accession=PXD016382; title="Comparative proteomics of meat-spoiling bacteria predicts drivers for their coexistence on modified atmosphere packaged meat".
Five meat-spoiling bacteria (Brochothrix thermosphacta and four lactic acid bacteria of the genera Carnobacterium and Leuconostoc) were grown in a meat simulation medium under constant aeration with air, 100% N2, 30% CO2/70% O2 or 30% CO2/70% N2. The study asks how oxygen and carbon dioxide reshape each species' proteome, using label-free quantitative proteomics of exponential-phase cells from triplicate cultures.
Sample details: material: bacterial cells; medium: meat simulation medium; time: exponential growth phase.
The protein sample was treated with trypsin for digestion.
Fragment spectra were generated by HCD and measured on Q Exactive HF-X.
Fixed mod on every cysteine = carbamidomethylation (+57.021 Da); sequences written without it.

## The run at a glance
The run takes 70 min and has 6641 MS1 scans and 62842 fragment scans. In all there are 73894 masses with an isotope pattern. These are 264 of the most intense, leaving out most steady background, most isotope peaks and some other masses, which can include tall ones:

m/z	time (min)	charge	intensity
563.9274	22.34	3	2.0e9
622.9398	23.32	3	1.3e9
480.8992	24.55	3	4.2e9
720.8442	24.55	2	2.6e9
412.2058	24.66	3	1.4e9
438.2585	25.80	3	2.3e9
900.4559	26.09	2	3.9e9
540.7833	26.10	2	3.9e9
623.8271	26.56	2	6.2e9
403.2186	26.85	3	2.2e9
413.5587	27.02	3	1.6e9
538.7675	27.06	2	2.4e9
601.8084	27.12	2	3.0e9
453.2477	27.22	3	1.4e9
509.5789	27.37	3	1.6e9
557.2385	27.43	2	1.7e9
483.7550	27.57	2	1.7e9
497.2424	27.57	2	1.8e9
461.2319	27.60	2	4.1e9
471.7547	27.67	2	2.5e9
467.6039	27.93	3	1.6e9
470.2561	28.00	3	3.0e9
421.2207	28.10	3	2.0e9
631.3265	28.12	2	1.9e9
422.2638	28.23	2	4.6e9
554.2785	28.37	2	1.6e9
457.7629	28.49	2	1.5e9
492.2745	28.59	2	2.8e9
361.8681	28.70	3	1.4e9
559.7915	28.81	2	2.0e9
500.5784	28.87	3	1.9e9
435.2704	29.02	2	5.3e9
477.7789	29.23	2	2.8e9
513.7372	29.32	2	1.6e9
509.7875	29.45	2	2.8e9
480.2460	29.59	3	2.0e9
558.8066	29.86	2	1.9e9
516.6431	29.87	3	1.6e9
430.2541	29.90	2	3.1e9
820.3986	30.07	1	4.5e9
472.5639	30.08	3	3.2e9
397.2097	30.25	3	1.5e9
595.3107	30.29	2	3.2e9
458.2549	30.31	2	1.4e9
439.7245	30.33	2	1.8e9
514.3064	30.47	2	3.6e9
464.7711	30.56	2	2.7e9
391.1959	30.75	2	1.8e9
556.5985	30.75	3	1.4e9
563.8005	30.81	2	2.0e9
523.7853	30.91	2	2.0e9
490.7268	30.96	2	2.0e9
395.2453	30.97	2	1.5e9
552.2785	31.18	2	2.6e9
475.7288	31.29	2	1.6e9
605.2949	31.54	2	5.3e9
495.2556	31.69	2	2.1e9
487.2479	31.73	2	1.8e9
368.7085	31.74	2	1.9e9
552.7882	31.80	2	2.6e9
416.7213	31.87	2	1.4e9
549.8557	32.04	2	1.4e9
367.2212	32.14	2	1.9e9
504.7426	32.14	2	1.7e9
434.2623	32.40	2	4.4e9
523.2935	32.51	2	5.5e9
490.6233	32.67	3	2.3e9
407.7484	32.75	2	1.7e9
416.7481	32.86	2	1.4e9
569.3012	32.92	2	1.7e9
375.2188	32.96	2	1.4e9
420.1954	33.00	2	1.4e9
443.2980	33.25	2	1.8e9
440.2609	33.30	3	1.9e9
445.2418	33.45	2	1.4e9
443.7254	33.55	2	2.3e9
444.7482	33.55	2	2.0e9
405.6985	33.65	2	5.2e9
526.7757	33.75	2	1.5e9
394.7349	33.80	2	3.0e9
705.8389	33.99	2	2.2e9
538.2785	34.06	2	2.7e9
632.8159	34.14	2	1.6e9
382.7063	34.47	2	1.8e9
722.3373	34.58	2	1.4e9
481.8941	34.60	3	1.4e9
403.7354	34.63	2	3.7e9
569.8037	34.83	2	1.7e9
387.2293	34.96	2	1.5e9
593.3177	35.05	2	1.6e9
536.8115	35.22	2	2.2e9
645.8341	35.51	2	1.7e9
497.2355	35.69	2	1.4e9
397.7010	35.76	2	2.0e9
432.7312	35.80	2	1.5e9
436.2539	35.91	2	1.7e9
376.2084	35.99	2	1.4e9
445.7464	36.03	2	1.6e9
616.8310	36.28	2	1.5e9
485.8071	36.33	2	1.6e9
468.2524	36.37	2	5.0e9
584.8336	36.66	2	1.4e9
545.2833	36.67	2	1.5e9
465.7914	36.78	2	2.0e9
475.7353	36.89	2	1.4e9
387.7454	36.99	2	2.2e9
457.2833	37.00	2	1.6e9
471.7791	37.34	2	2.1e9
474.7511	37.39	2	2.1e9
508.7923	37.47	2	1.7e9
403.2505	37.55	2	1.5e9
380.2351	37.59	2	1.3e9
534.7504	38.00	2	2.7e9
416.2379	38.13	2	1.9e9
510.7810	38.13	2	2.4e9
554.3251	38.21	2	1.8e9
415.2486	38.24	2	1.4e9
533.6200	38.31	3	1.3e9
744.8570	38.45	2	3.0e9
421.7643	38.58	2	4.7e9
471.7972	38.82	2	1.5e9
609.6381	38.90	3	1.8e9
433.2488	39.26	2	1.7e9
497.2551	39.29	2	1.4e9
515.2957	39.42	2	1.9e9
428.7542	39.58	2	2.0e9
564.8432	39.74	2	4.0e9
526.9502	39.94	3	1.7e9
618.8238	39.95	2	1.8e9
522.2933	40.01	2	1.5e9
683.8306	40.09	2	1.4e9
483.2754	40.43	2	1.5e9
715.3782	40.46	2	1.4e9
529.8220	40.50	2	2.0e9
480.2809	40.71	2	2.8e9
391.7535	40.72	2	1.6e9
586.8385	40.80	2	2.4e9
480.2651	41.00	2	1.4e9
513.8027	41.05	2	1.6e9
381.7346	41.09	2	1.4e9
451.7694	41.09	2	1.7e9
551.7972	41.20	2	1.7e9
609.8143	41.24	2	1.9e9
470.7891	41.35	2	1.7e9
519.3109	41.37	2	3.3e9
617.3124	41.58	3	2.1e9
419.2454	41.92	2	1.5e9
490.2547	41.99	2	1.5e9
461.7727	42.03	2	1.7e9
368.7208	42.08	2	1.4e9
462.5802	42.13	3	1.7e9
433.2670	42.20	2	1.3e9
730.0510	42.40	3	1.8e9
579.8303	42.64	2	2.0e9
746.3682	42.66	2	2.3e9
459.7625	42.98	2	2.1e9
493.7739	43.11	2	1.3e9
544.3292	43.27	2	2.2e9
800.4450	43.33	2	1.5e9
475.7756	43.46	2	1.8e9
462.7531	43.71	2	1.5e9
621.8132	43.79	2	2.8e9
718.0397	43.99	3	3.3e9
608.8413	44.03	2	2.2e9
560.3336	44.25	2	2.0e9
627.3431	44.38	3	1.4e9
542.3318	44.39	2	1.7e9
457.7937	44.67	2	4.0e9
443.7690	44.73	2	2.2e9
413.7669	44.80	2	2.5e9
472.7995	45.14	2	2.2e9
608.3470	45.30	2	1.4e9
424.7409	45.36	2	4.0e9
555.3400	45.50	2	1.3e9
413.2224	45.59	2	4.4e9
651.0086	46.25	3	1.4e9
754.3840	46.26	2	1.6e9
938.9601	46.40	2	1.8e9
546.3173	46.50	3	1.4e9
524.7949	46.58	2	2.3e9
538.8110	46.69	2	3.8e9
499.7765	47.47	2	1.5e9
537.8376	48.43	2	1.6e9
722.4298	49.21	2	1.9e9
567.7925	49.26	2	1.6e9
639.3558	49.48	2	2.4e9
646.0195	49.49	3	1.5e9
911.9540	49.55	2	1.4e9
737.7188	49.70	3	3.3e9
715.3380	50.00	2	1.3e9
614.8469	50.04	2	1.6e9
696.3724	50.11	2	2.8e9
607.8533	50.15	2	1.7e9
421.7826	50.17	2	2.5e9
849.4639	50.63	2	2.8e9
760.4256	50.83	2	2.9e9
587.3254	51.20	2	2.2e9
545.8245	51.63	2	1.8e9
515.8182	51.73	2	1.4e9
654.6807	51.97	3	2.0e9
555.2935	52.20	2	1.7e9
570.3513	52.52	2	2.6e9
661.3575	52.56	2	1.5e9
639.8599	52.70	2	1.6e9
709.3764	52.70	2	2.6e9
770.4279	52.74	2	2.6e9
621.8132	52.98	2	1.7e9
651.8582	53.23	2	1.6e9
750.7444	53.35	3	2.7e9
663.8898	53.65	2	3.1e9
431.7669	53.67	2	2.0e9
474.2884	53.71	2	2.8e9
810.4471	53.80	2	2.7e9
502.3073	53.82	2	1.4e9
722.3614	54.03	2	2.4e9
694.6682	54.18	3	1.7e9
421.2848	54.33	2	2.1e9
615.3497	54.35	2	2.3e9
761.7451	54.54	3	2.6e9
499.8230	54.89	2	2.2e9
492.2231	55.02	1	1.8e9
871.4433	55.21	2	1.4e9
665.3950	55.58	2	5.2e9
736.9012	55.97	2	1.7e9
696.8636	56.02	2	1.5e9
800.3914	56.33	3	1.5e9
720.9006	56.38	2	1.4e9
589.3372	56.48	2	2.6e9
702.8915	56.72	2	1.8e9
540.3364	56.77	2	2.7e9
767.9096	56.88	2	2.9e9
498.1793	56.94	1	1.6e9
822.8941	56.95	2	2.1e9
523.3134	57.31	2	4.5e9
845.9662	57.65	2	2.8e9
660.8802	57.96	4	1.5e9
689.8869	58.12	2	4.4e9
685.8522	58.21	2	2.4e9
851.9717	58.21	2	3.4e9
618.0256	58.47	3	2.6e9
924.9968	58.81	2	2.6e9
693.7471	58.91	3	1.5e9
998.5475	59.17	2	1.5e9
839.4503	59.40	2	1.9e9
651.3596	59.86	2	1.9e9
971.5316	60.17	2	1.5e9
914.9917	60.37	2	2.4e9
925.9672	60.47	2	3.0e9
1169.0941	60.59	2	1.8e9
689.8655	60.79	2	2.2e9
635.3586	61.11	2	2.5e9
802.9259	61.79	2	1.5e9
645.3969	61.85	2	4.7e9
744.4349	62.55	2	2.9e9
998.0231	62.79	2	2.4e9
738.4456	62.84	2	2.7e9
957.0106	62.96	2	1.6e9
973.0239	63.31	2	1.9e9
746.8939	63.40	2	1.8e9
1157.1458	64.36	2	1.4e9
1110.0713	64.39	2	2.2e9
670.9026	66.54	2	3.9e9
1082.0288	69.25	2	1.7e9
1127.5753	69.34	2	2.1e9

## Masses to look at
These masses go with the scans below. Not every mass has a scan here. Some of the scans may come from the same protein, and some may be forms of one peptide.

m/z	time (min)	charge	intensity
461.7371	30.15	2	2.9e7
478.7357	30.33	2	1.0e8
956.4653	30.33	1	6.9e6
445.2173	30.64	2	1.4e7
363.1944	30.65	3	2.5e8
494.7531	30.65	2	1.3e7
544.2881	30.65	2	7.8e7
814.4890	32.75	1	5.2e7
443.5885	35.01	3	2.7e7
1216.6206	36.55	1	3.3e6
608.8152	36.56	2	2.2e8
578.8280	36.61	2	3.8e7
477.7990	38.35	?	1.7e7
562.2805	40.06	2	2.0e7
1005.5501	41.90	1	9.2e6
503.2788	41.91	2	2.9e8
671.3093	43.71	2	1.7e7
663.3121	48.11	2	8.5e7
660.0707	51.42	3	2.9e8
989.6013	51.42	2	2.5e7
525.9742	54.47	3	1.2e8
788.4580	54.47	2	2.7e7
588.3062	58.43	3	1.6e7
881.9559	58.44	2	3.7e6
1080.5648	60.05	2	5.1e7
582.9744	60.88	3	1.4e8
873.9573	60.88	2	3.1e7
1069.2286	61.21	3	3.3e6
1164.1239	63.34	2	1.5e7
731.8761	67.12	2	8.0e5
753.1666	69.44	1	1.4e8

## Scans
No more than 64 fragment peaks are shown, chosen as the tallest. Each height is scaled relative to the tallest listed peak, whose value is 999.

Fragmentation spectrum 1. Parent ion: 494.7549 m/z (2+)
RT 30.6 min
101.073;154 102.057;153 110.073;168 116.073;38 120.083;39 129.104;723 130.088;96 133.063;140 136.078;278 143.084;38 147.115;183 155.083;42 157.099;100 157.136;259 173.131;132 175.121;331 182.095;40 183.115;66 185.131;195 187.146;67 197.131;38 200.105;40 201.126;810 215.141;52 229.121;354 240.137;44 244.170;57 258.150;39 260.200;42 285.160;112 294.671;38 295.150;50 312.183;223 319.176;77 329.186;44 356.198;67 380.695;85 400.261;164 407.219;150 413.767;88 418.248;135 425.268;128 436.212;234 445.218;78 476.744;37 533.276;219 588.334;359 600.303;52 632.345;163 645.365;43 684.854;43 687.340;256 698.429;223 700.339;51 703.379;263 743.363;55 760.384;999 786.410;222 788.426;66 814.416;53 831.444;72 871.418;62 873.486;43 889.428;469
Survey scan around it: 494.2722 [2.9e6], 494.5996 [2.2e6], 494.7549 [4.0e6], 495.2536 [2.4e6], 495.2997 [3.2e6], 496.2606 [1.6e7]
ID: VEGDYIHR (99%)
Assigned peaks: 102.057 (E immonium), 110.073 (H immonium), 136.078 (Y immonium), 175.121 (y1), 201.126 (a2), 229.121 (b2), 258.150 (a3), 294.671 (y4^2), 312.183 (y2), 380.695 (y6^2), 425.268 (y3), 436.212 (y7-18^2), 445.218 (y7^2), 588.334 (y4), 743.363 (y6-17), 760.384 (y6), 871.418 (y7-18), 889.428 (y7)

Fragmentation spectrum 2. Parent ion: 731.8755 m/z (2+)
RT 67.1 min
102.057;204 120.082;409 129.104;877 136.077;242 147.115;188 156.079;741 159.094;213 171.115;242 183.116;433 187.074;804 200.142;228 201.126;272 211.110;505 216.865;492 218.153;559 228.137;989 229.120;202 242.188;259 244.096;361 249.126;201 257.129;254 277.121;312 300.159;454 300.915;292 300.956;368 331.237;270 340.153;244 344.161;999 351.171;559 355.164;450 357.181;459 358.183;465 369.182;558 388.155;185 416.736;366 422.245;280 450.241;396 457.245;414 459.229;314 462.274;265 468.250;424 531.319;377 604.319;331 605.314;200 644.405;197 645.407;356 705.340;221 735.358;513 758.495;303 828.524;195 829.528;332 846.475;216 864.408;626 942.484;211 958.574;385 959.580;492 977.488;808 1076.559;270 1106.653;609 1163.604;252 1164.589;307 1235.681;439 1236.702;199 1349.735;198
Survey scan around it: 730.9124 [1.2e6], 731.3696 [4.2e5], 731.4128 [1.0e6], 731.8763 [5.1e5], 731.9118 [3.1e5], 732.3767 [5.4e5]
ID: EGLSVLEMFISTH (99%)
Assigned peaks: 102.057 (a1), 120.082 (F immonium), 156.079 (y1), 187.074 (b2), 257.129 (y2), 300.159 (b3), 344.161 (y3), 369.182 (b4-18), 457.245 (y4), 468.250 (b5-18), 604.319 (y5), 735.358 (y6), 864.408 (y7), 977.488 (y8), 1076.559 (y9), 1163.604 (y10)

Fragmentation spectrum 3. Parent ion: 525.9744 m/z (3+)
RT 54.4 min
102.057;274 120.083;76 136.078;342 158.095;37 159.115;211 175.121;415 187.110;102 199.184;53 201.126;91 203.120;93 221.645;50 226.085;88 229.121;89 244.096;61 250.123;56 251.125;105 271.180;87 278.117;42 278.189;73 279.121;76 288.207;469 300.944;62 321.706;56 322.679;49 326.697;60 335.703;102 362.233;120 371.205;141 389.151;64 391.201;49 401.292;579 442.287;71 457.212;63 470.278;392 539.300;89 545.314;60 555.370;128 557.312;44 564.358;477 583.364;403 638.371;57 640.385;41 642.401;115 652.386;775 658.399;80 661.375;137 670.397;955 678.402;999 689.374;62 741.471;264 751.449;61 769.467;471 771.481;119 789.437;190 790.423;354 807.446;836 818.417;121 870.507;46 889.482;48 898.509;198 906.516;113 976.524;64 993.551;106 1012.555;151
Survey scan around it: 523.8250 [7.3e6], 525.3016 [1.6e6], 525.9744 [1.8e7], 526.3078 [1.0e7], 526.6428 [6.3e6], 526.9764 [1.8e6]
ID: VRDVLSVENYLLR (99%)
Assigned peaks: 102.057 (E immonium), 120.083 (b2-17^2), 136.078 (Y immonium), 158.095 (y1-17), 159.115 (int. SV-28), 175.121 (y1), 187.110 (int. SV), 201.126 (int. LS), 226.085 (int. EN-18), 229.121 (int. VE), 244.096 (int. EN), 250.123 (int. NY-28), 271.180 (y2-17), 278.117 (int. NY), 288.207 (y2), 326.697 (b6-18^2), 335.703 (b6^2), 371.205 (b3), 391.201 (int. NYL), 401.292 (y3), 470.278 (b4), 555.370 (a5), 564.358 (y4), 583.364 (b5), 642.401 (a6), 652.386 (b6-18), 661.375 (y5-17), 670.397 (b6), 678.402 (y5), 741.471 (a7), 751.449 (b7-18), 769.467 (b7), 789.437 (y6-18), 790.423 (y6-17), 807.446 (y6), 889.482 (y7-17), 898.509 (b8), 906.516 (y7), 976.524 (y8-17), 993.551 (y8), 1012.555 (b9)

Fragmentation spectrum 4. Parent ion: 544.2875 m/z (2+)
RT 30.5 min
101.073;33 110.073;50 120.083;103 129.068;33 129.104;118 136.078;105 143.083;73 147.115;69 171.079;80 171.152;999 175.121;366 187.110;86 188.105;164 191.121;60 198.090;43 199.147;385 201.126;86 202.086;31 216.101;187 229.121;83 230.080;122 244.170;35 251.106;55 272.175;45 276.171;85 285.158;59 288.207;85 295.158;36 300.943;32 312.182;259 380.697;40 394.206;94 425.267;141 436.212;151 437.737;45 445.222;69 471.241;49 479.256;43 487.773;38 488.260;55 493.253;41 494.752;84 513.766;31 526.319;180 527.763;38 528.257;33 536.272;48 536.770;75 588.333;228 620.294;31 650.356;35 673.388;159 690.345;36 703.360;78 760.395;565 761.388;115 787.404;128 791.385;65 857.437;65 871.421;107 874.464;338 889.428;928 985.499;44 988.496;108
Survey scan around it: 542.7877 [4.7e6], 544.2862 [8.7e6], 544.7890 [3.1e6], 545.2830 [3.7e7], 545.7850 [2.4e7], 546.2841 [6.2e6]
Relative to scan 1, this peptide measures about 99.07 Da heavier. The two peak together, so the shorter may have broken off the longer in the ion source. Shared peaks include scan 1's y1, y2, y3, y4, y6^2, y7 and y7^2.
ID: VVEGDYIHR (99%)
Assigned peaks: 110.073 (H immonium), 136.078 (Y immonium), 171.152 (a2), 175.121 (y1), 199.147 (b2), 201.126 (int. VE-28), 229.121 (int. VE), 295.158 (y2-17), 312.182 (y2), 380.697 (y6^2), 425.267 (y3), 436.212 (y7-18^2), 445.222 (y7^2), 494.752 (y8^2), 588.333 (y4), 703.360 (y5), 871.421 (y7-18), 889.428 (y7), 988.496 (y8)

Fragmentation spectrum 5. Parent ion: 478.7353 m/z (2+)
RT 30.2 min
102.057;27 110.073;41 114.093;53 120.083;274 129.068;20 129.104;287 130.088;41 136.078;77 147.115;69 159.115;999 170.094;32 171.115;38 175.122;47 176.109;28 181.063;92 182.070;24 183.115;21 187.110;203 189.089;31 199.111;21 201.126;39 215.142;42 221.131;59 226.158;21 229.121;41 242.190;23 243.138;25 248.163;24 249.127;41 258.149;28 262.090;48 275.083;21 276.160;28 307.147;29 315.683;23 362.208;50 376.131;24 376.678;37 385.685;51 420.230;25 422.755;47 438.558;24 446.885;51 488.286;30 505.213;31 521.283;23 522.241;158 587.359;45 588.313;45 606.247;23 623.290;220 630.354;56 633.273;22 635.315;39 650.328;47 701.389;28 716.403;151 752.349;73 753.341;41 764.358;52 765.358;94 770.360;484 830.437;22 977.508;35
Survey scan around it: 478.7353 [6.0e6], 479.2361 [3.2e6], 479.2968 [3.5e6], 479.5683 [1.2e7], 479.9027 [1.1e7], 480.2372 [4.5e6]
ID: SVFTCNTK (99%)
Assigned peaks: 120.083 (F immonium), 129.104 (y1-18), 130.088 (y1-17), 147.115 (y1), 159.115 (a2), 187.110 (b2), 221.131 (int. FT-28), 248.163 (y2), 249.127 (int. FT), 275.083 (int. CN), 362.208 (y3), 376.131 (int. TCN), 376.678 (y6-18^2), 385.685 (y6^2), 505.213 (y4-17), 522.241 (y4), 623.290 (y5), 752.349 (y6-18), 753.341 (y6-17), 770.360 (y6)
Likely also present: NM(+15.99)PTFEAPKEEK [z=3] - 262.090 (b2), 276.160 (y2), 630.354 (y5), 701.389 (y6), 830.437 (y7), 977.508 (y8)

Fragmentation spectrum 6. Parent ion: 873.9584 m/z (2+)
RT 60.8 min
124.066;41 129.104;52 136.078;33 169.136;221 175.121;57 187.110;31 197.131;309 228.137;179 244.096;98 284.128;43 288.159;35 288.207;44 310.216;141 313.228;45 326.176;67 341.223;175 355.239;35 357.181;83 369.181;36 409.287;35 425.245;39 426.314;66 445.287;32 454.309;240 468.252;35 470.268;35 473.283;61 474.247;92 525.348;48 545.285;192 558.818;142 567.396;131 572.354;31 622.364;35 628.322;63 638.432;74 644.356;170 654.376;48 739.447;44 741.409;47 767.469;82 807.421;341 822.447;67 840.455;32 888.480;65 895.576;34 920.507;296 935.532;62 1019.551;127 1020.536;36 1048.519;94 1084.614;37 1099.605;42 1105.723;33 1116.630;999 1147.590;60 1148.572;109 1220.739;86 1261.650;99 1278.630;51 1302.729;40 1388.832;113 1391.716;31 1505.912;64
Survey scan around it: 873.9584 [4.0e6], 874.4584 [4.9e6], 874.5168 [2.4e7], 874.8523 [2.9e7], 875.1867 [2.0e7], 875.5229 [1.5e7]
Relative to scan 2, the neutral mass is about 284.17 Da heavier. Shifted by that mass: that scan's y3 to 628.322 (y6 here), y4 to 741.409 (y7 here), y5 to 888.480 (y8 here), y7 to 1148.572 (y10 here), y8 to 1261.650 (y11 here).
ID: EGLSVLEMFISTHGAR (90%)
Assigned peaks: 175.121 (y1), 369.181 (b4-18), 468.252 (b5-18), 628.322 (y6), 741.409 (y7), 888.480 (y8), 1148.572 (y10), 1261.650 (y11)

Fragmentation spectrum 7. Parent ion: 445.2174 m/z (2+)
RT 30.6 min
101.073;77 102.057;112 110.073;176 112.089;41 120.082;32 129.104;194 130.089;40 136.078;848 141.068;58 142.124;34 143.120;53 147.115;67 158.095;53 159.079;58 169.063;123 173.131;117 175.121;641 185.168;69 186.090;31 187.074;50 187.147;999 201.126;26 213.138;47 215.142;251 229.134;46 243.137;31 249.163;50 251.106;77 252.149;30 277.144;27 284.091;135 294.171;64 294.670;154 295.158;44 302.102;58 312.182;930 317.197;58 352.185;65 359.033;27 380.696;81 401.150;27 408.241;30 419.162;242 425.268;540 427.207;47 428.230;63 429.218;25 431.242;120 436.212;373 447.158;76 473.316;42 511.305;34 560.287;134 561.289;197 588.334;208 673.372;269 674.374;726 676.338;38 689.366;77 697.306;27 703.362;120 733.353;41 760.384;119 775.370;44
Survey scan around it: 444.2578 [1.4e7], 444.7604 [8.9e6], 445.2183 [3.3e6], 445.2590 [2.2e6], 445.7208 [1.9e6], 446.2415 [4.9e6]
Compared with scan 1, the neutral mass is about 99.08 Da lighter. The two peak together, so the shorter may have broken off the longer in the ion source. The peaks in common include that scan's y1, y2, y3, y4, y4^2, y6 and y6^2.
ID: EGDYIHR (99%)
Assigned peaks: 102.057 (a1), 110.073 (H immonium), 112.089 (R-17 immonium), 136.078 (Y immonium), 158.095 (y1-17), 159.079 (a2), 169.063 (b2-18), 175.121 (y1), 187.074 (b2), 284.091 (b3-18), 294.171 (y2-18), 294.670 (y4^2), 295.158 (y2-17), 302.102 (b3), 312.182 (y2), 352.185 (y5^2), 380.696 (y6^2), 408.241 (y3-17), 425.268 (y3), 436.212 (precursor-18^2), 447.158 (b4-18), 588.334 (y4), 697.306 (b6-18), 703.362 (y5), 760.384 (y6)

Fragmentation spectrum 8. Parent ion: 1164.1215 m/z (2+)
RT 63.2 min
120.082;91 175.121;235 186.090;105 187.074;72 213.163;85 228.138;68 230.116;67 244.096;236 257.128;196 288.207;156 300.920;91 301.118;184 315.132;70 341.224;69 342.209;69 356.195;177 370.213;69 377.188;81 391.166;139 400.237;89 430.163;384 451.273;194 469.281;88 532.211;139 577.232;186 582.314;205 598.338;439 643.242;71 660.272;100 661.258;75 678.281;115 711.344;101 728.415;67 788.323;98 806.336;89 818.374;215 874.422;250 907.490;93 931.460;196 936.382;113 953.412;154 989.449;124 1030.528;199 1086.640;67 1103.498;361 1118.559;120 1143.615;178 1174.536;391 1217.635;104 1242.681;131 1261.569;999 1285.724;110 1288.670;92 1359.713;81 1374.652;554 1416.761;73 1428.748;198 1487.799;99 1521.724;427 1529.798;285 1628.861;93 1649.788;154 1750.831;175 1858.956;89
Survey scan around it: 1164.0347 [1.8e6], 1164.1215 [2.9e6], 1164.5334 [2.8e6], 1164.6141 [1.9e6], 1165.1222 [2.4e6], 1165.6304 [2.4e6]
ID: GQAVITEVTGEVIVIEENAAER (99%)
Assigned peaks: 175.121 (y1), 186.090 (b2), 257.128 (b3), 315.132 (int. ENA), 342.209 (int. EVI), 356.195 (b4), 451.273 (b5-18), 469.281 (b5), 818.374 (y7), 931.460 (y8), 1030.528 (y9), 1143.615 (y10), 1242.681 (y11), 1428.748 (y13), 1529.798 (y14), 1628.861 (y15), 1858.956 (y17)
Likely also present: DANEFTQFLSANDYEMYIR [z=2] - 187.074 (b2), 288.207 (y2), 301.118 (b3), 430.163 (b4), 577.232 (b5), 582.314 (y4), 678.281 (b6), 806.336 (b7), 874.422 (y6), 953.412 (b8), 989.449 (y7), 1103.498 (y8), 1174.536 (y9), 1261.569 (y10), 1374.652 (y11), 1521.724 (y12), 1649.788 (y13), 1750.831 (y14)

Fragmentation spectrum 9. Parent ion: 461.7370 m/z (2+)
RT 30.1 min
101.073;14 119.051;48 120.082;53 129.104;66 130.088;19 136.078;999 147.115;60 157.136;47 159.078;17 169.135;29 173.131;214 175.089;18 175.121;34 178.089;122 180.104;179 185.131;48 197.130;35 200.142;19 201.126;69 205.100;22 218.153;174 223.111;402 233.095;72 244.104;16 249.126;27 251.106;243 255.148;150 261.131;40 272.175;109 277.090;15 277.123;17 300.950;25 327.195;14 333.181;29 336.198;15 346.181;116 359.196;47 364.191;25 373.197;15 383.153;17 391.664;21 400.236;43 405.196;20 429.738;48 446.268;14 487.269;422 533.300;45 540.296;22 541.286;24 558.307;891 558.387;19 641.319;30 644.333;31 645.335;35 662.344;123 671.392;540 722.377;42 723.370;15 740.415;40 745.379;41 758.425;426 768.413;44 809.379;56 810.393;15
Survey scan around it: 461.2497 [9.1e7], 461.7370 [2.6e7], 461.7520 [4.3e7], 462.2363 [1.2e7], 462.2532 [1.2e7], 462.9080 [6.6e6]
ID: LM(+15.99)ESLDAK (90%)
Assigned peaks: 129.104 (y1-18), 130.088 (y1-17), 147.115 (y1), 197.130 (b2-64), 200.142 (y2-18), 201.126 (y2-17), 218.153 (y2), 261.131 (b2), 333.181 (y3), 373.197 (y7-64^2), 405.196 (y7^2), 429.738 (precursor-64^2), 446.268 (y4), 533.300 (y5), 641.319 (b6-64), 644.333 (y6-18), 662.344 (y6), 745.379 (y7-64), 809.379 (y7)

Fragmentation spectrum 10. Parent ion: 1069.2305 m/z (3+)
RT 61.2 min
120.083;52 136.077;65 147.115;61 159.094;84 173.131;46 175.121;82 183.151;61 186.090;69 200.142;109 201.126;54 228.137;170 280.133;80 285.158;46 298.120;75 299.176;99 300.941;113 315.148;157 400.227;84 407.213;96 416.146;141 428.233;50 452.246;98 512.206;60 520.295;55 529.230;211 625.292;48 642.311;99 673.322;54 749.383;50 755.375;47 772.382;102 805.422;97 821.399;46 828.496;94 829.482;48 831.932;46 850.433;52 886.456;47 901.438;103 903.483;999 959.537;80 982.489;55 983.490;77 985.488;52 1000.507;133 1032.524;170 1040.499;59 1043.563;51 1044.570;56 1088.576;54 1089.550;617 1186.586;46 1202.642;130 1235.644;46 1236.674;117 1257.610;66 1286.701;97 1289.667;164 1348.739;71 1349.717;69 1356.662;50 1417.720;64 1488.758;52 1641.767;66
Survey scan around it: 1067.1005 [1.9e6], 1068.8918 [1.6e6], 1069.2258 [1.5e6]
ID: NLATGSEVEVGEAVGTIAAQSIGEP(+15.99)GTQLTMR as its M+3 isotope (55%); alternatively NLATGSEVEVGEAVGTIAAQSIGEPGTQLTM(+15.99)R as its M+3 isotope (30%)
Assigned peaks under the best match: 175.121 (y1), 200.142 (a2), 228.137 (b2), 299.176 (b3), 400.227 (b4), 407.213 (y3), 520.295 (y4), 673.322 (b7), 755.375 (b8-17), 772.382 (b8), 886.456 (y17-18^2), 901.438 (b9), 982.489 (b10-18), 983.490 (b10-17), 1000.507 (b10), 1040.499 (b11-17), 1186.586 (b12), 1257.610 (b13), 1356.662 (b14)

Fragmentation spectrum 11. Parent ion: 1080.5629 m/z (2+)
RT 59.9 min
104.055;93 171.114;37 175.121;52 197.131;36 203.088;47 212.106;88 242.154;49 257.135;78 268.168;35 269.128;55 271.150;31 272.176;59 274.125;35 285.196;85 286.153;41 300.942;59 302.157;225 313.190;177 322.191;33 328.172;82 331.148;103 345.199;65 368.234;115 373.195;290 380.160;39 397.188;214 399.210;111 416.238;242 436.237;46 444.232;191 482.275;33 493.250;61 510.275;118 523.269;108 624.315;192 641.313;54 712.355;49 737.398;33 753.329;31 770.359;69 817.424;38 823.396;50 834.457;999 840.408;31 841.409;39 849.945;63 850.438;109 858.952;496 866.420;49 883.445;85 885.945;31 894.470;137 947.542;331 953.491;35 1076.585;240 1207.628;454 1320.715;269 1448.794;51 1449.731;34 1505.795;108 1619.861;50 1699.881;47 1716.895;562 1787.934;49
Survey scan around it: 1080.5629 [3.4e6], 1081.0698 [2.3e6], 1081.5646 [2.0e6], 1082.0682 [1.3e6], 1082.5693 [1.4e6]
ID: GLMAAPNGQIMELPITSNFR (99%)
Assigned peaks: 104.055 (M immonium), 171.114 (b2), 175.121 (y1), 203.088 (int. MA), 212.106 (int. PN), 242.154 (int. QI), 269.128 (int. PNG), 274.125 (int. MAA), 302.157 (b3), 322.191 (y2), 345.199 (a4), 373.195 (b4), 397.188 (int. PNGQ), 416.238 (a5), 436.237 (y3), 444.232 (b5), 510.275 (int. PNGQI), 523.269 (y4), 624.315 (y5), 641.313 (int. PNGQIM), 712.355 (b8), 737.398 (y6), 817.424 (y7-17), 834.457 (y7), 840.408 (b9), 849.945 (y15-18^2), 850.438 (y15-17^2), 858.952 (y15^2), 894.470 (y16^2), 947.542 (y8), 953.491 (b10), 1076.585 (y9), 1207.628 (y10), 1320.715 (y11), 1505.795 (y13), 1619.861 (b16-18), 1699.881 (y15-17), 1716.895 (y15), 1787.934 (y16)

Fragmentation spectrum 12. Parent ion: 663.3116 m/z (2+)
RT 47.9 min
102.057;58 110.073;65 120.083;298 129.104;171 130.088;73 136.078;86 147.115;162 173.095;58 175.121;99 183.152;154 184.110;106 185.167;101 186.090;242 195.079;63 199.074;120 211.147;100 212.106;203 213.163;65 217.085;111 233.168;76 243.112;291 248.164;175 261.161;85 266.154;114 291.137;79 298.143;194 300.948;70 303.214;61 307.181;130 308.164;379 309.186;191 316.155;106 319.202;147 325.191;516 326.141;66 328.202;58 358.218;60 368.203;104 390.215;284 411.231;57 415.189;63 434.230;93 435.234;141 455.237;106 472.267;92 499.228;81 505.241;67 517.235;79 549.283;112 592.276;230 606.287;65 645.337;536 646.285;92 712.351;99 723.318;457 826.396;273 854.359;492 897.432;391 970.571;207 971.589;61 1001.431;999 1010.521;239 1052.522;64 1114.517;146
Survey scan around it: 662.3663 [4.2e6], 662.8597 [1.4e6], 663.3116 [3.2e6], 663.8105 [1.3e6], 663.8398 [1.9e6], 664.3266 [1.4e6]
ID: NPIFMMSDSGAR (99%)
Assigned peaks: 120.083 (F immonium), 175.121 (y1), 183.152 (int. PI-28), 184.110 (a2), 195.079 (b2-17), 211.147 (int. PI), 212.106 (b2), 233.168 (int. IF-28), 261.161 (int. IF), 307.181 (b3-18), 308.164 (b3-17), 325.191 (b3), 358.218 (int. PIF), 390.215 (y4), 455.237 (b4-17), 505.241 (y5), 592.276 (y6), 606.287 (y11^2), 723.318 (y7), 854.359 (y8), 1001.431 (y9), 1114.517 (y10)
Likely also present: ESVLANYTWSR [z=2] - 217.085 (b2), 316.155 (b3), 549.283 (y4), 712.351 (y5), 826.396 (y6), 897.432 (y7), 1010.521 (y8)

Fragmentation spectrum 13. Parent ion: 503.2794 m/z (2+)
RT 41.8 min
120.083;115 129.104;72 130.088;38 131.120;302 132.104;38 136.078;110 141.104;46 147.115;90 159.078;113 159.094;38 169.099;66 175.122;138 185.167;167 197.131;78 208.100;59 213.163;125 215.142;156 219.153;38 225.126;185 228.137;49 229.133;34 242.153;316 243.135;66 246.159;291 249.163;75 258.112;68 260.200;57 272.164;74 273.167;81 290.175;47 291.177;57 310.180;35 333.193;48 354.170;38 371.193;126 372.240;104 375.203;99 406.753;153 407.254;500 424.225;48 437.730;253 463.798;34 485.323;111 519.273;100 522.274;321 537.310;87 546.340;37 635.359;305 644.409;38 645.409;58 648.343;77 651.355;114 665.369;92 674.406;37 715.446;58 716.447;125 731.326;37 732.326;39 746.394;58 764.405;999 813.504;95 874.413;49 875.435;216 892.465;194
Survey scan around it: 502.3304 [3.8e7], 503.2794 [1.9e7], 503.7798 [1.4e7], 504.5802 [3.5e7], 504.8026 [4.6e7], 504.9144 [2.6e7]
ID: IQEIFEAR (99%)
Assigned peaks: 120.083 (F immonium), 175.122 (y1), 215.142 (int. EI-28), 225.126 (b2-17), 229.133 (y2-17), 242.153 (b2), 243.135 (int. EI), 246.159 (y2), 258.112 (int. QE), 354.170 (b3-17), 375.203 (y3), 437.730 (y7-18^2), 522.274 (y4), 635.359 (y5), 746.394 (y6-18), 764.405 (y6), 875.435 (y7-17), 892.465 (y7)

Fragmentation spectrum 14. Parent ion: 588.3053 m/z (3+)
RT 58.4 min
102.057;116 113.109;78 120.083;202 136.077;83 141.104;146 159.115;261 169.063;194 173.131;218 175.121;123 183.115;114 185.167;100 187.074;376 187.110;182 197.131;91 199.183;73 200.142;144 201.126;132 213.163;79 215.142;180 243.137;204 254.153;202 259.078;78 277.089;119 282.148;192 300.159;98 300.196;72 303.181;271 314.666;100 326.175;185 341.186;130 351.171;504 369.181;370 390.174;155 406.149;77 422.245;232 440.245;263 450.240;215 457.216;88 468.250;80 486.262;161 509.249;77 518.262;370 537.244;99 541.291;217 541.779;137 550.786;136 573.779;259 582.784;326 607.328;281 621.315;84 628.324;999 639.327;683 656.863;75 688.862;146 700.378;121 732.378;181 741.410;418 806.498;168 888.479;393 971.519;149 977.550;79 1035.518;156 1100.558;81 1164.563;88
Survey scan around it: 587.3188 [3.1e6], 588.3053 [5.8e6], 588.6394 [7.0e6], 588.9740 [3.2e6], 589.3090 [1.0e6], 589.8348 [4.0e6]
Relative to scan 6, the neutral mass is about 15.99 Da heavier. Recurring here: scan 6's y1, y6, y7 and y8. Moved by the same mass: scan 6's y10 to 1164.563.
ID: EGLSVLEM(+15.99)FISTHGAR (99%)
Assigned peaks: 102.057 (a1), 120.083 (F immonium), 159.115 (int. SV-28), 169.063 (b2-18), 173.131 (int. LS-28), 175.121 (y1), 183.115 (int. LS-18), 185.167 (int. VL-28), 187.074 (b2), 187.110 (int. SV), 201.126 (int. LS), 213.163 (int. VL), 215.142 (int. LE-28), 243.137 (int. LE), 259.078 (int. EM(+15.99)-18), 277.089 (int. EM(+15.99)), 282.148 (b3-18), 300.159 (b3), 300.196 (int. LSV), 303.181 (y3), 314.666 (y6^2), 369.181 (b4-18), 390.174 (int. LEM(+15.99)), 440.245 (y4), 468.250 (b5-18), 486.262 (b5), 518.262 (y9^2), 537.244 (int. LEM(+15.99)F), 541.291 (y5), 550.786 (y10-64^2), 573.779 (y10-18^2), 582.784 (y10^2), 607.328 (y11-64^2), 628.324 (y6), 639.327 (y11^2), 656.863 (y12-64^2), 688.862 (y12^2), 700.378 (y13-64^2), 732.378 (y13^2), 741.410 (y7), 888.479 (y8), 971.519 (y9-64), 1035.518 (y9), 1100.558 (y10-64), 1164.563 (y10)

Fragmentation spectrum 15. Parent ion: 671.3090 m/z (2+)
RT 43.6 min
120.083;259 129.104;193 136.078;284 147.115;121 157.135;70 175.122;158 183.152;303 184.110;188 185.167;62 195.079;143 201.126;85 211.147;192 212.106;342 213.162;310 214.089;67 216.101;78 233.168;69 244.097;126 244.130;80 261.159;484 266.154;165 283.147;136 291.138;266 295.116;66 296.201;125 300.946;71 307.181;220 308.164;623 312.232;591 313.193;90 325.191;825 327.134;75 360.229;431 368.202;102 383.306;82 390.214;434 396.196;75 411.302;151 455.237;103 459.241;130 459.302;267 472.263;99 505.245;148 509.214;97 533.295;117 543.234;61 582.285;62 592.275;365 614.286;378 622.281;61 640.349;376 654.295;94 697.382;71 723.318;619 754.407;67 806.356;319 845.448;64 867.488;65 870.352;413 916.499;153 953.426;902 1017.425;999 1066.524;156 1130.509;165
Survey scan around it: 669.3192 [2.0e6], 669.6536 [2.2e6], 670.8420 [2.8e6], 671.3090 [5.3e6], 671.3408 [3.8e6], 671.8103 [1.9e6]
Relative to scan 12, the neutral mass is about 15.99 Da heavier. Recurring here: that scan's b2, b3, y1, y4, y5, y6 and y7. Shifted by that mass, divided by the ion's charge: scan 12's y8 to 870.352, y9 to 1017.425, y10 to 1130.509, y11^2 to 614.286.
ID: NPIFM(+15.99)MSDSGAR (98%)
Assigned peaks: 120.083 (F immonium), 175.122 (y1), 183.152 (int. PI-28), 184.110 (a2), 195.079 (b2-17), 211.147 (int. PI), 212.106 (b2), 216.101 (int. SGA), 295.116 (int. FM(+15.99)), 307.181 (b3-18), 308.164 (b3-17), 325.191 (b3), 390.214 (y4), 455.237 (b4-17), 472.263 (b4), 505.245 (y5), 509.214 (y9^2), 582.285 (y11-64^2), 592.275 (y6), 614.286 (y11^2), 723.318 (y7), 806.356 (y8-64), 870.352 (y8), 953.426 (y9-64), 1017.425 (y9), 1130.509 (y10)

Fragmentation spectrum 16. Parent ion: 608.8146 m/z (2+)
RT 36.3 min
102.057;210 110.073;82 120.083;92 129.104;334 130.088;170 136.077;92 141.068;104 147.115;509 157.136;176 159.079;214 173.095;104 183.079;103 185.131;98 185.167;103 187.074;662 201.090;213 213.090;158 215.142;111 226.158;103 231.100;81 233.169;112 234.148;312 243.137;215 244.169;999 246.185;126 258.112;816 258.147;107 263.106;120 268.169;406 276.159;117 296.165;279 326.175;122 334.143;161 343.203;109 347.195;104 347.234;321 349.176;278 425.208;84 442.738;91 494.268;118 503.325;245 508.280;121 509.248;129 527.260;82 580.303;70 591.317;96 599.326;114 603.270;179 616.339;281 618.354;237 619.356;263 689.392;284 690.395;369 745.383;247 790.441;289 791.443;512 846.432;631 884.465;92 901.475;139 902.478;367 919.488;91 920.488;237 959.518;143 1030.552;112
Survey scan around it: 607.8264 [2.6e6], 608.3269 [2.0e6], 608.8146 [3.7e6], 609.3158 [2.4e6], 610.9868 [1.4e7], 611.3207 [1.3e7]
ID: GEALTEGSIDPK (99%)
Assigned peaks: 102.057 (E immonium), 129.104 (y1-18), 130.088 (y1-17), 147.115 (y1), 159.079 (a2), 187.074 (b2), 226.158 (y2-18), 244.169 (y2), 258.112 (b3), 258.147 (int. GSI), 326.175 (int. IDP), 580.303 (y11^2), 616.339 (y6), 745.383 (y7), 846.432 (y8), 959.518 (y9), 1030.552 (y10)

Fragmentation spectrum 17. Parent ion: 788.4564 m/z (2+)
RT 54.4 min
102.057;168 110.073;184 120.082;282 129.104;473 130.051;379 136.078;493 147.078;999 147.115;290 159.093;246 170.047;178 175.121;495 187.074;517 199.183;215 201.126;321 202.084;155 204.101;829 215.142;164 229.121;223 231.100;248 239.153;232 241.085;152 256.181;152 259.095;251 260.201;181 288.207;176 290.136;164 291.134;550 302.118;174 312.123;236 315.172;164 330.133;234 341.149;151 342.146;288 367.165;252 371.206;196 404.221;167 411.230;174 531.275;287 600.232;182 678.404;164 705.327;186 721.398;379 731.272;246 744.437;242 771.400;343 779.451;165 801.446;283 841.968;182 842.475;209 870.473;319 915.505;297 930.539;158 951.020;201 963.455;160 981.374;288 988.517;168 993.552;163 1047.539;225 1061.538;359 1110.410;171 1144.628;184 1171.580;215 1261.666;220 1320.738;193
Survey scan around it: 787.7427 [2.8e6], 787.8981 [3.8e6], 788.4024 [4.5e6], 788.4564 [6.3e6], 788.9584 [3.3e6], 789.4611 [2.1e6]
The same neutral mass as scan 3, at another charge and at about the same time. The peaks in common include that scan's b3, y1, y2, y5 and y8.
ID: VRDVLSVENYLLR (99%)
Assigned peaks: 102.057 (E immonium), 136.078 (Y immonium), 175.121 (y1), 239.153 (b2-17), 256.181 (b2), 288.207 (y2), 371.206 (b3), 678.404 (y5), 779.451 (precursor-18^2), 993.552 (y8), 1320.738 (y11)
Likely also present: LKDGDEIVWDLSGQ [z=2] - 147.078 (y1), 204.101 (y2), 291.134 (y3), 404.221 (y4), 705.327 (y6), 771.400 (b7), 870.473 (b8), 1171.580 (b10)

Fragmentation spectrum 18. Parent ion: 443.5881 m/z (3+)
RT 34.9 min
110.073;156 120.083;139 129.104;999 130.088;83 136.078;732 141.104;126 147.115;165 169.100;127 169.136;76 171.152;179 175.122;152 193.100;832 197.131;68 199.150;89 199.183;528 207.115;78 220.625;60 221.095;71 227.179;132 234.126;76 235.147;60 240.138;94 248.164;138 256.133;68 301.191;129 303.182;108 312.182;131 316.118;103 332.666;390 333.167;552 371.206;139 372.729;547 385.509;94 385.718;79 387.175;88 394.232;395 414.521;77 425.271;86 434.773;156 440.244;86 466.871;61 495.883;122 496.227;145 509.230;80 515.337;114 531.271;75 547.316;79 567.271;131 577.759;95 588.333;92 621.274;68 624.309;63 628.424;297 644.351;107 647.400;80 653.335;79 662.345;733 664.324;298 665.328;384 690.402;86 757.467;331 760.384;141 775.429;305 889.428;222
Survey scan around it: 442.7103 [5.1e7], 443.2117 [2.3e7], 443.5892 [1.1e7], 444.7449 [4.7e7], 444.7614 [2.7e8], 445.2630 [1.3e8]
Against scan 4, this peptide measures about 241.18 Da heavier. Recurring here: that scan's y1, y2, y3, y4 and y7.
ID: LKVVEGDYIHR (90%)
Assigned peaks: 110.073 (H immonium), 136.078 (Y immonium), 175.122 (y1), 312.182 (y2), 425.271 (y3), 588.333 (y4), 760.384 (y6), 889.428 (y7)

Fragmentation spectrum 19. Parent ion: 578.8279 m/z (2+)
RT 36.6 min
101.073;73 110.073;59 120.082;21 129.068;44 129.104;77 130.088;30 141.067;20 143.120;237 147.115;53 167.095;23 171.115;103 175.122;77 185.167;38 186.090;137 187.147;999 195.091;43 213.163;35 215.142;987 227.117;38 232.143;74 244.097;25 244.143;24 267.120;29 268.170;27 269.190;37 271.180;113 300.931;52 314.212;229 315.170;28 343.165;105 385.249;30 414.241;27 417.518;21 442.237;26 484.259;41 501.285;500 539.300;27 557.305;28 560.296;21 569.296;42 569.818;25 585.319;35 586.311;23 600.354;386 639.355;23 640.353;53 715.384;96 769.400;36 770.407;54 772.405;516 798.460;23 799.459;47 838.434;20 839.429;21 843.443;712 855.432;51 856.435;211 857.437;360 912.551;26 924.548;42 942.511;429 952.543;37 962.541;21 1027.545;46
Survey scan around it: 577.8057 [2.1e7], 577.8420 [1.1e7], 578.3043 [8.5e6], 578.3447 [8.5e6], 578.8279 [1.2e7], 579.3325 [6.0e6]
ID: TLVAGDVPATGR (99%)
Assigned peaks: 101.073 (int. AG-28), 129.068 (int. AG), 143.120 (int. VA-28), 171.115 (int. VA), 175.122 (y1), 185.167 (int. LV-28), 187.147 (a2), 213.163 (int. LV), 215.142 (b2), 232.143 (y2), 244.097 (int. AGD), 268.170 (int. VPA), 314.212 (b3), 343.165 (int. VAGD), 385.249 (b4), 484.259 (y5-17), 501.285 (y5), 557.305 (b6), 569.818 (precursor-18^2), 600.354 (y6), 715.384 (y7), 772.405 (y8), 843.443 (y9), 942.511 (y10)

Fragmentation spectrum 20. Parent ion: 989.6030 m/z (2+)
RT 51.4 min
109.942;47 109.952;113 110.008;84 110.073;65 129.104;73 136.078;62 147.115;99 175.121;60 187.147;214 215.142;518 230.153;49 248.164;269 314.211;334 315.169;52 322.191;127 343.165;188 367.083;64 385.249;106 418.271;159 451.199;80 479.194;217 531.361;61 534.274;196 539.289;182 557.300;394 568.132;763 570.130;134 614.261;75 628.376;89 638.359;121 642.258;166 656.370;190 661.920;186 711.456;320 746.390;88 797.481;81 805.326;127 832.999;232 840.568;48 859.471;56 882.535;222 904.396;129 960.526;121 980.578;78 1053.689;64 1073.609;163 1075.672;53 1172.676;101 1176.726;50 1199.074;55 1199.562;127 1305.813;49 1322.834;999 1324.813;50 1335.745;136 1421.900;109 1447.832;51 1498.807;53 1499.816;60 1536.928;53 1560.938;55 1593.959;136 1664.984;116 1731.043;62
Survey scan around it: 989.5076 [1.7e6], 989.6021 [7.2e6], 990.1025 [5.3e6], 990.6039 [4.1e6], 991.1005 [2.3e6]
Against scan 19, the neutral mass is about 821.55 Da heavier. The peaks in common include scan 19's b2, b3, b4 and b6. Moved by the same mass: scan 19's y2 to 1053.689 (y10 here), y5 to 1322.834 (y13 here), y6 to 1421.900 (y14 here), y7 to 1536.928 (y15 here), y8 to 1593.959 (y16 here).
ID: TLVAGDVPATGRPVLLGITK (99%)
Assigned peaks: 129.104 (y1-18), 147.115 (y1), 187.147 (a2), 215.142 (b2), 230.153 (y2-18), 248.164 (y2), 314.211 (b3), 343.165 (int. VAGD), 385.249 (b4), 418.271 (y4), 531.361 (y5), 539.289 (b6-18), 557.300 (b6), 628.376 (a7), 638.359 (b7-18), 656.370 (b7), 661.920 (y13^2), 711.456 (y14^2), 797.481 (y16^2), 832.999 (y17^2), 840.568 (y8), 882.535 (y18^2), 1053.689 (y10), 1305.813 (y13-17), 1322.834 (y13), 1421.900 (y14), 1536.928 (y15), 1560.938 (b16), 1593.959 (y16), 1664.984 (y17), 1731.043 (b18)

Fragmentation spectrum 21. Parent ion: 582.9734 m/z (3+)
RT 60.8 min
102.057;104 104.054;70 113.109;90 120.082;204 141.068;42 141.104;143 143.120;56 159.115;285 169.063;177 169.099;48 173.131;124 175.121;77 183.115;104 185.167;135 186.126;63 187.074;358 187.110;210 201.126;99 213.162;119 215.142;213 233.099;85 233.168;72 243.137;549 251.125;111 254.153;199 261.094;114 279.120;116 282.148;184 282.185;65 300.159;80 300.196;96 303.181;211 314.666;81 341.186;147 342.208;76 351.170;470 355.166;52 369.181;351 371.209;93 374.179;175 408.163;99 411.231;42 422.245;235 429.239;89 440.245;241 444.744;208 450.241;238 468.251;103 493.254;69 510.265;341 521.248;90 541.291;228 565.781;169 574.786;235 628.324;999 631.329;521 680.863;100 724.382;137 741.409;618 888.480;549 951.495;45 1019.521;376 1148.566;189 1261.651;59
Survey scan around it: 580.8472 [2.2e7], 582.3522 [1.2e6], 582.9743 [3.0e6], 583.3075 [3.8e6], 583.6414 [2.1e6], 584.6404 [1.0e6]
The same neutral mass as scan 6, in a different charge state and at about the same time. The peaks in common include that scan's y1, y6, y7, y8, y10 and y11.
ID: EGLSVLEMFISTHGAR (99%)
Assigned peaks: 102.057 (a1), 104.054 (M immonium), 120.082 (F immonium), 159.115 (int. SV-28), 169.063 (b2-18), 169.099 (int. SV-18), 173.131 (int. LS-28), 175.121 (y1), 183.115 (int. LS-18), 185.167 (int. VL-28), 187.074 (b2), 187.110 (int. SV), 201.126 (int. LS), 213.162 (int. VL), 215.142 (int. LE-28), 233.099 (int. EM-28), 243.137 (int. LE), 251.125 (int. MF-28), 261.094 (int. EM), 279.120 (int. MF), 282.148 (b3-18), 282.185 (int. LSV-18), 300.159 (b3), 300.196 (int. LSV), 303.181 (y3), 314.666 (y6^2), 342.208 (int. VLE), 369.181 (b4-18), 371.209 (y7^2), 374.179 (int. LEM), 408.163 (int. EMF), 429.239 (int. SVLE), 440.245 (y4), 444.744 (y8^2), 468.251 (b5-18), 510.265 (y9^2), 521.248 (int. LEMF), 541.291 (y5), 565.781 (y10-18^2), 574.786 (y10^2), 628.324 (y6), 631.329 (y11^2), 680.863 (y12^2), 724.382 (y13^2), 741.409 (y7), 888.480 (y8), 1019.521 (y9), 1148.566 (y10), 1261.651 (y11)

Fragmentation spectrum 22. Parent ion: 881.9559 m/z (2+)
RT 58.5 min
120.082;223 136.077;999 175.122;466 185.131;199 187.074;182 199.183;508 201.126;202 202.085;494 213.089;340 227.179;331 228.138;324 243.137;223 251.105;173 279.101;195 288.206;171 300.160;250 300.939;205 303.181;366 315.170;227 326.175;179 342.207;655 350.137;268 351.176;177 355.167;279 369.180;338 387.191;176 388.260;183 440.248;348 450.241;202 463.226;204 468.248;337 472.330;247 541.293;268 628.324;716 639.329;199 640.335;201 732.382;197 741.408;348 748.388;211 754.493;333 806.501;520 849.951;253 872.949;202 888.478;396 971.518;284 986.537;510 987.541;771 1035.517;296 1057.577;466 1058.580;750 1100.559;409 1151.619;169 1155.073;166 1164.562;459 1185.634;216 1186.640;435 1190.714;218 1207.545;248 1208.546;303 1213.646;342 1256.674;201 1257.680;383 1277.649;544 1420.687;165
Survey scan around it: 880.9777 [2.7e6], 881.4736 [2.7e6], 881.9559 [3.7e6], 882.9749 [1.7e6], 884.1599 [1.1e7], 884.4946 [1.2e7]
Same neutral mass as scan 14, in a different charge state and at about the same time. Shared peaks include that scan's y5, y6, y7, y8, y9, y10, y11^2 and y13^2.
ID: EGLSVLEM(+15.99)FISTHGAR (99%)
Assigned peaks: 120.082 (F immonium), 175.122 (y1), 187.074 (b2), 300.160 (b3), 303.181 (y3), 342.207 (int. VLE), 369.180 (b4-18), 387.191 (b4), 440.248 (y4), 468.248 (b5-18), 541.293 (y5), 628.324 (y6), 639.329 (y11^2), 732.382 (y13^2), 741.408 (y7), 849.951 (precursor-64^2), 872.949 (precursor-18^2), 888.478 (y8), 971.518 (y9-64), 1035.517 (y9), 1100.559 (y10-64), 1164.562 (y10), 1213.646 (y11-64), 1277.649 (y11)
Likely also present: RSNYQVTNDEPDILEIGPLVIQK [z=3] - 388.260 (y3), 748.388 (b6), 754.493 (y7), 1207.545 (b10)

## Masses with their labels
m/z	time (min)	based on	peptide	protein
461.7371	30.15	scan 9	LM(+15.99)ESLDAK	rpoC
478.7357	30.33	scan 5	SVFTCNTK	rpoC
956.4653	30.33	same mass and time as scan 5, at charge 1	SVFTCNTK	rpoC
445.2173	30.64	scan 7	EGDYIHR	rpoC
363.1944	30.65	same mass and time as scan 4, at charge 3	VVEGDYIHR	rpoC
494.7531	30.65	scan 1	VEGDYIHR	rpoC
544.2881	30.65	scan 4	VVEGDYIHR	rpoC
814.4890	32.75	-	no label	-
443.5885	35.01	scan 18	LKVVEGDYIHR	rpoC
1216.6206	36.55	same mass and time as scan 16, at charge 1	GEALTEGSIDPK	rpoC
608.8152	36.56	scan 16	GEALTEGSIDPK	rpoC
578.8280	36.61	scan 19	TLVAGDVPATGR	rpoC
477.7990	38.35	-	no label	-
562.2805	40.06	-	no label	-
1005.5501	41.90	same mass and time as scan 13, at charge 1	IQEIFEAR	rpoC
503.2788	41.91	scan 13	IQEIFEAR	rpoC
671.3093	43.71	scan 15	NPIFM(+15.99)MSDSGAR	rpoC
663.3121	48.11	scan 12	NPIFMMSDSGAR	rpoC
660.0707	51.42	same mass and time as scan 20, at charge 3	TLVAGDVPATGRPVLLGITK	rpoC
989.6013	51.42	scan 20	TLVAGDVPATGRPVLLGITK	rpoC
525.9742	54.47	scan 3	VRDVLSVENYLLR	rpoC
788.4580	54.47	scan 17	VRDVLSVENYLLR	rpoC
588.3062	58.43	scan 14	EGLSVLEM(+15.99)FISTHGAR	rpoC
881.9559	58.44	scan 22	EGLSVLEM(+15.99)FISTHGAR	rpoC
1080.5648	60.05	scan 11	GLMAAPNGQIMELPITSNFR	rpoC
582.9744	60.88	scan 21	EGLSVLEMFISTHGAR	rpoC
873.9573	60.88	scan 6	EGLSVLEMFISTHGAR	rpoC
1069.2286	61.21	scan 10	NLATGSEVEVGEAVGTIAAQSIGEP(+15.99)GTQLTMR as its M+3 isotope (site uncertain)	rpoC
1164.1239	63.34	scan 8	GQAVITEVTGEVIVIEENAAER	rpoC
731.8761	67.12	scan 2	EGLSVLEMFISTH	rpoC
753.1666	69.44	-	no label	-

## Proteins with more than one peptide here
- Scans 1, 2, 3, 4, 5, 6, 7, 8, 9, 10, 11, 12, 13, 14, 15, 16, 17, 18, 19, 20, 21 and 22: 17 peptides of DNA-directed RNA polymerase subunit beta' (rpoC, A0AAW9JXY1). These scans cover residues 723-742, 756-791, 895-902, 913-944, 963-970, 974-995, 1018-1040, 1045-1057 and 1114-1133 of its 1215 residues.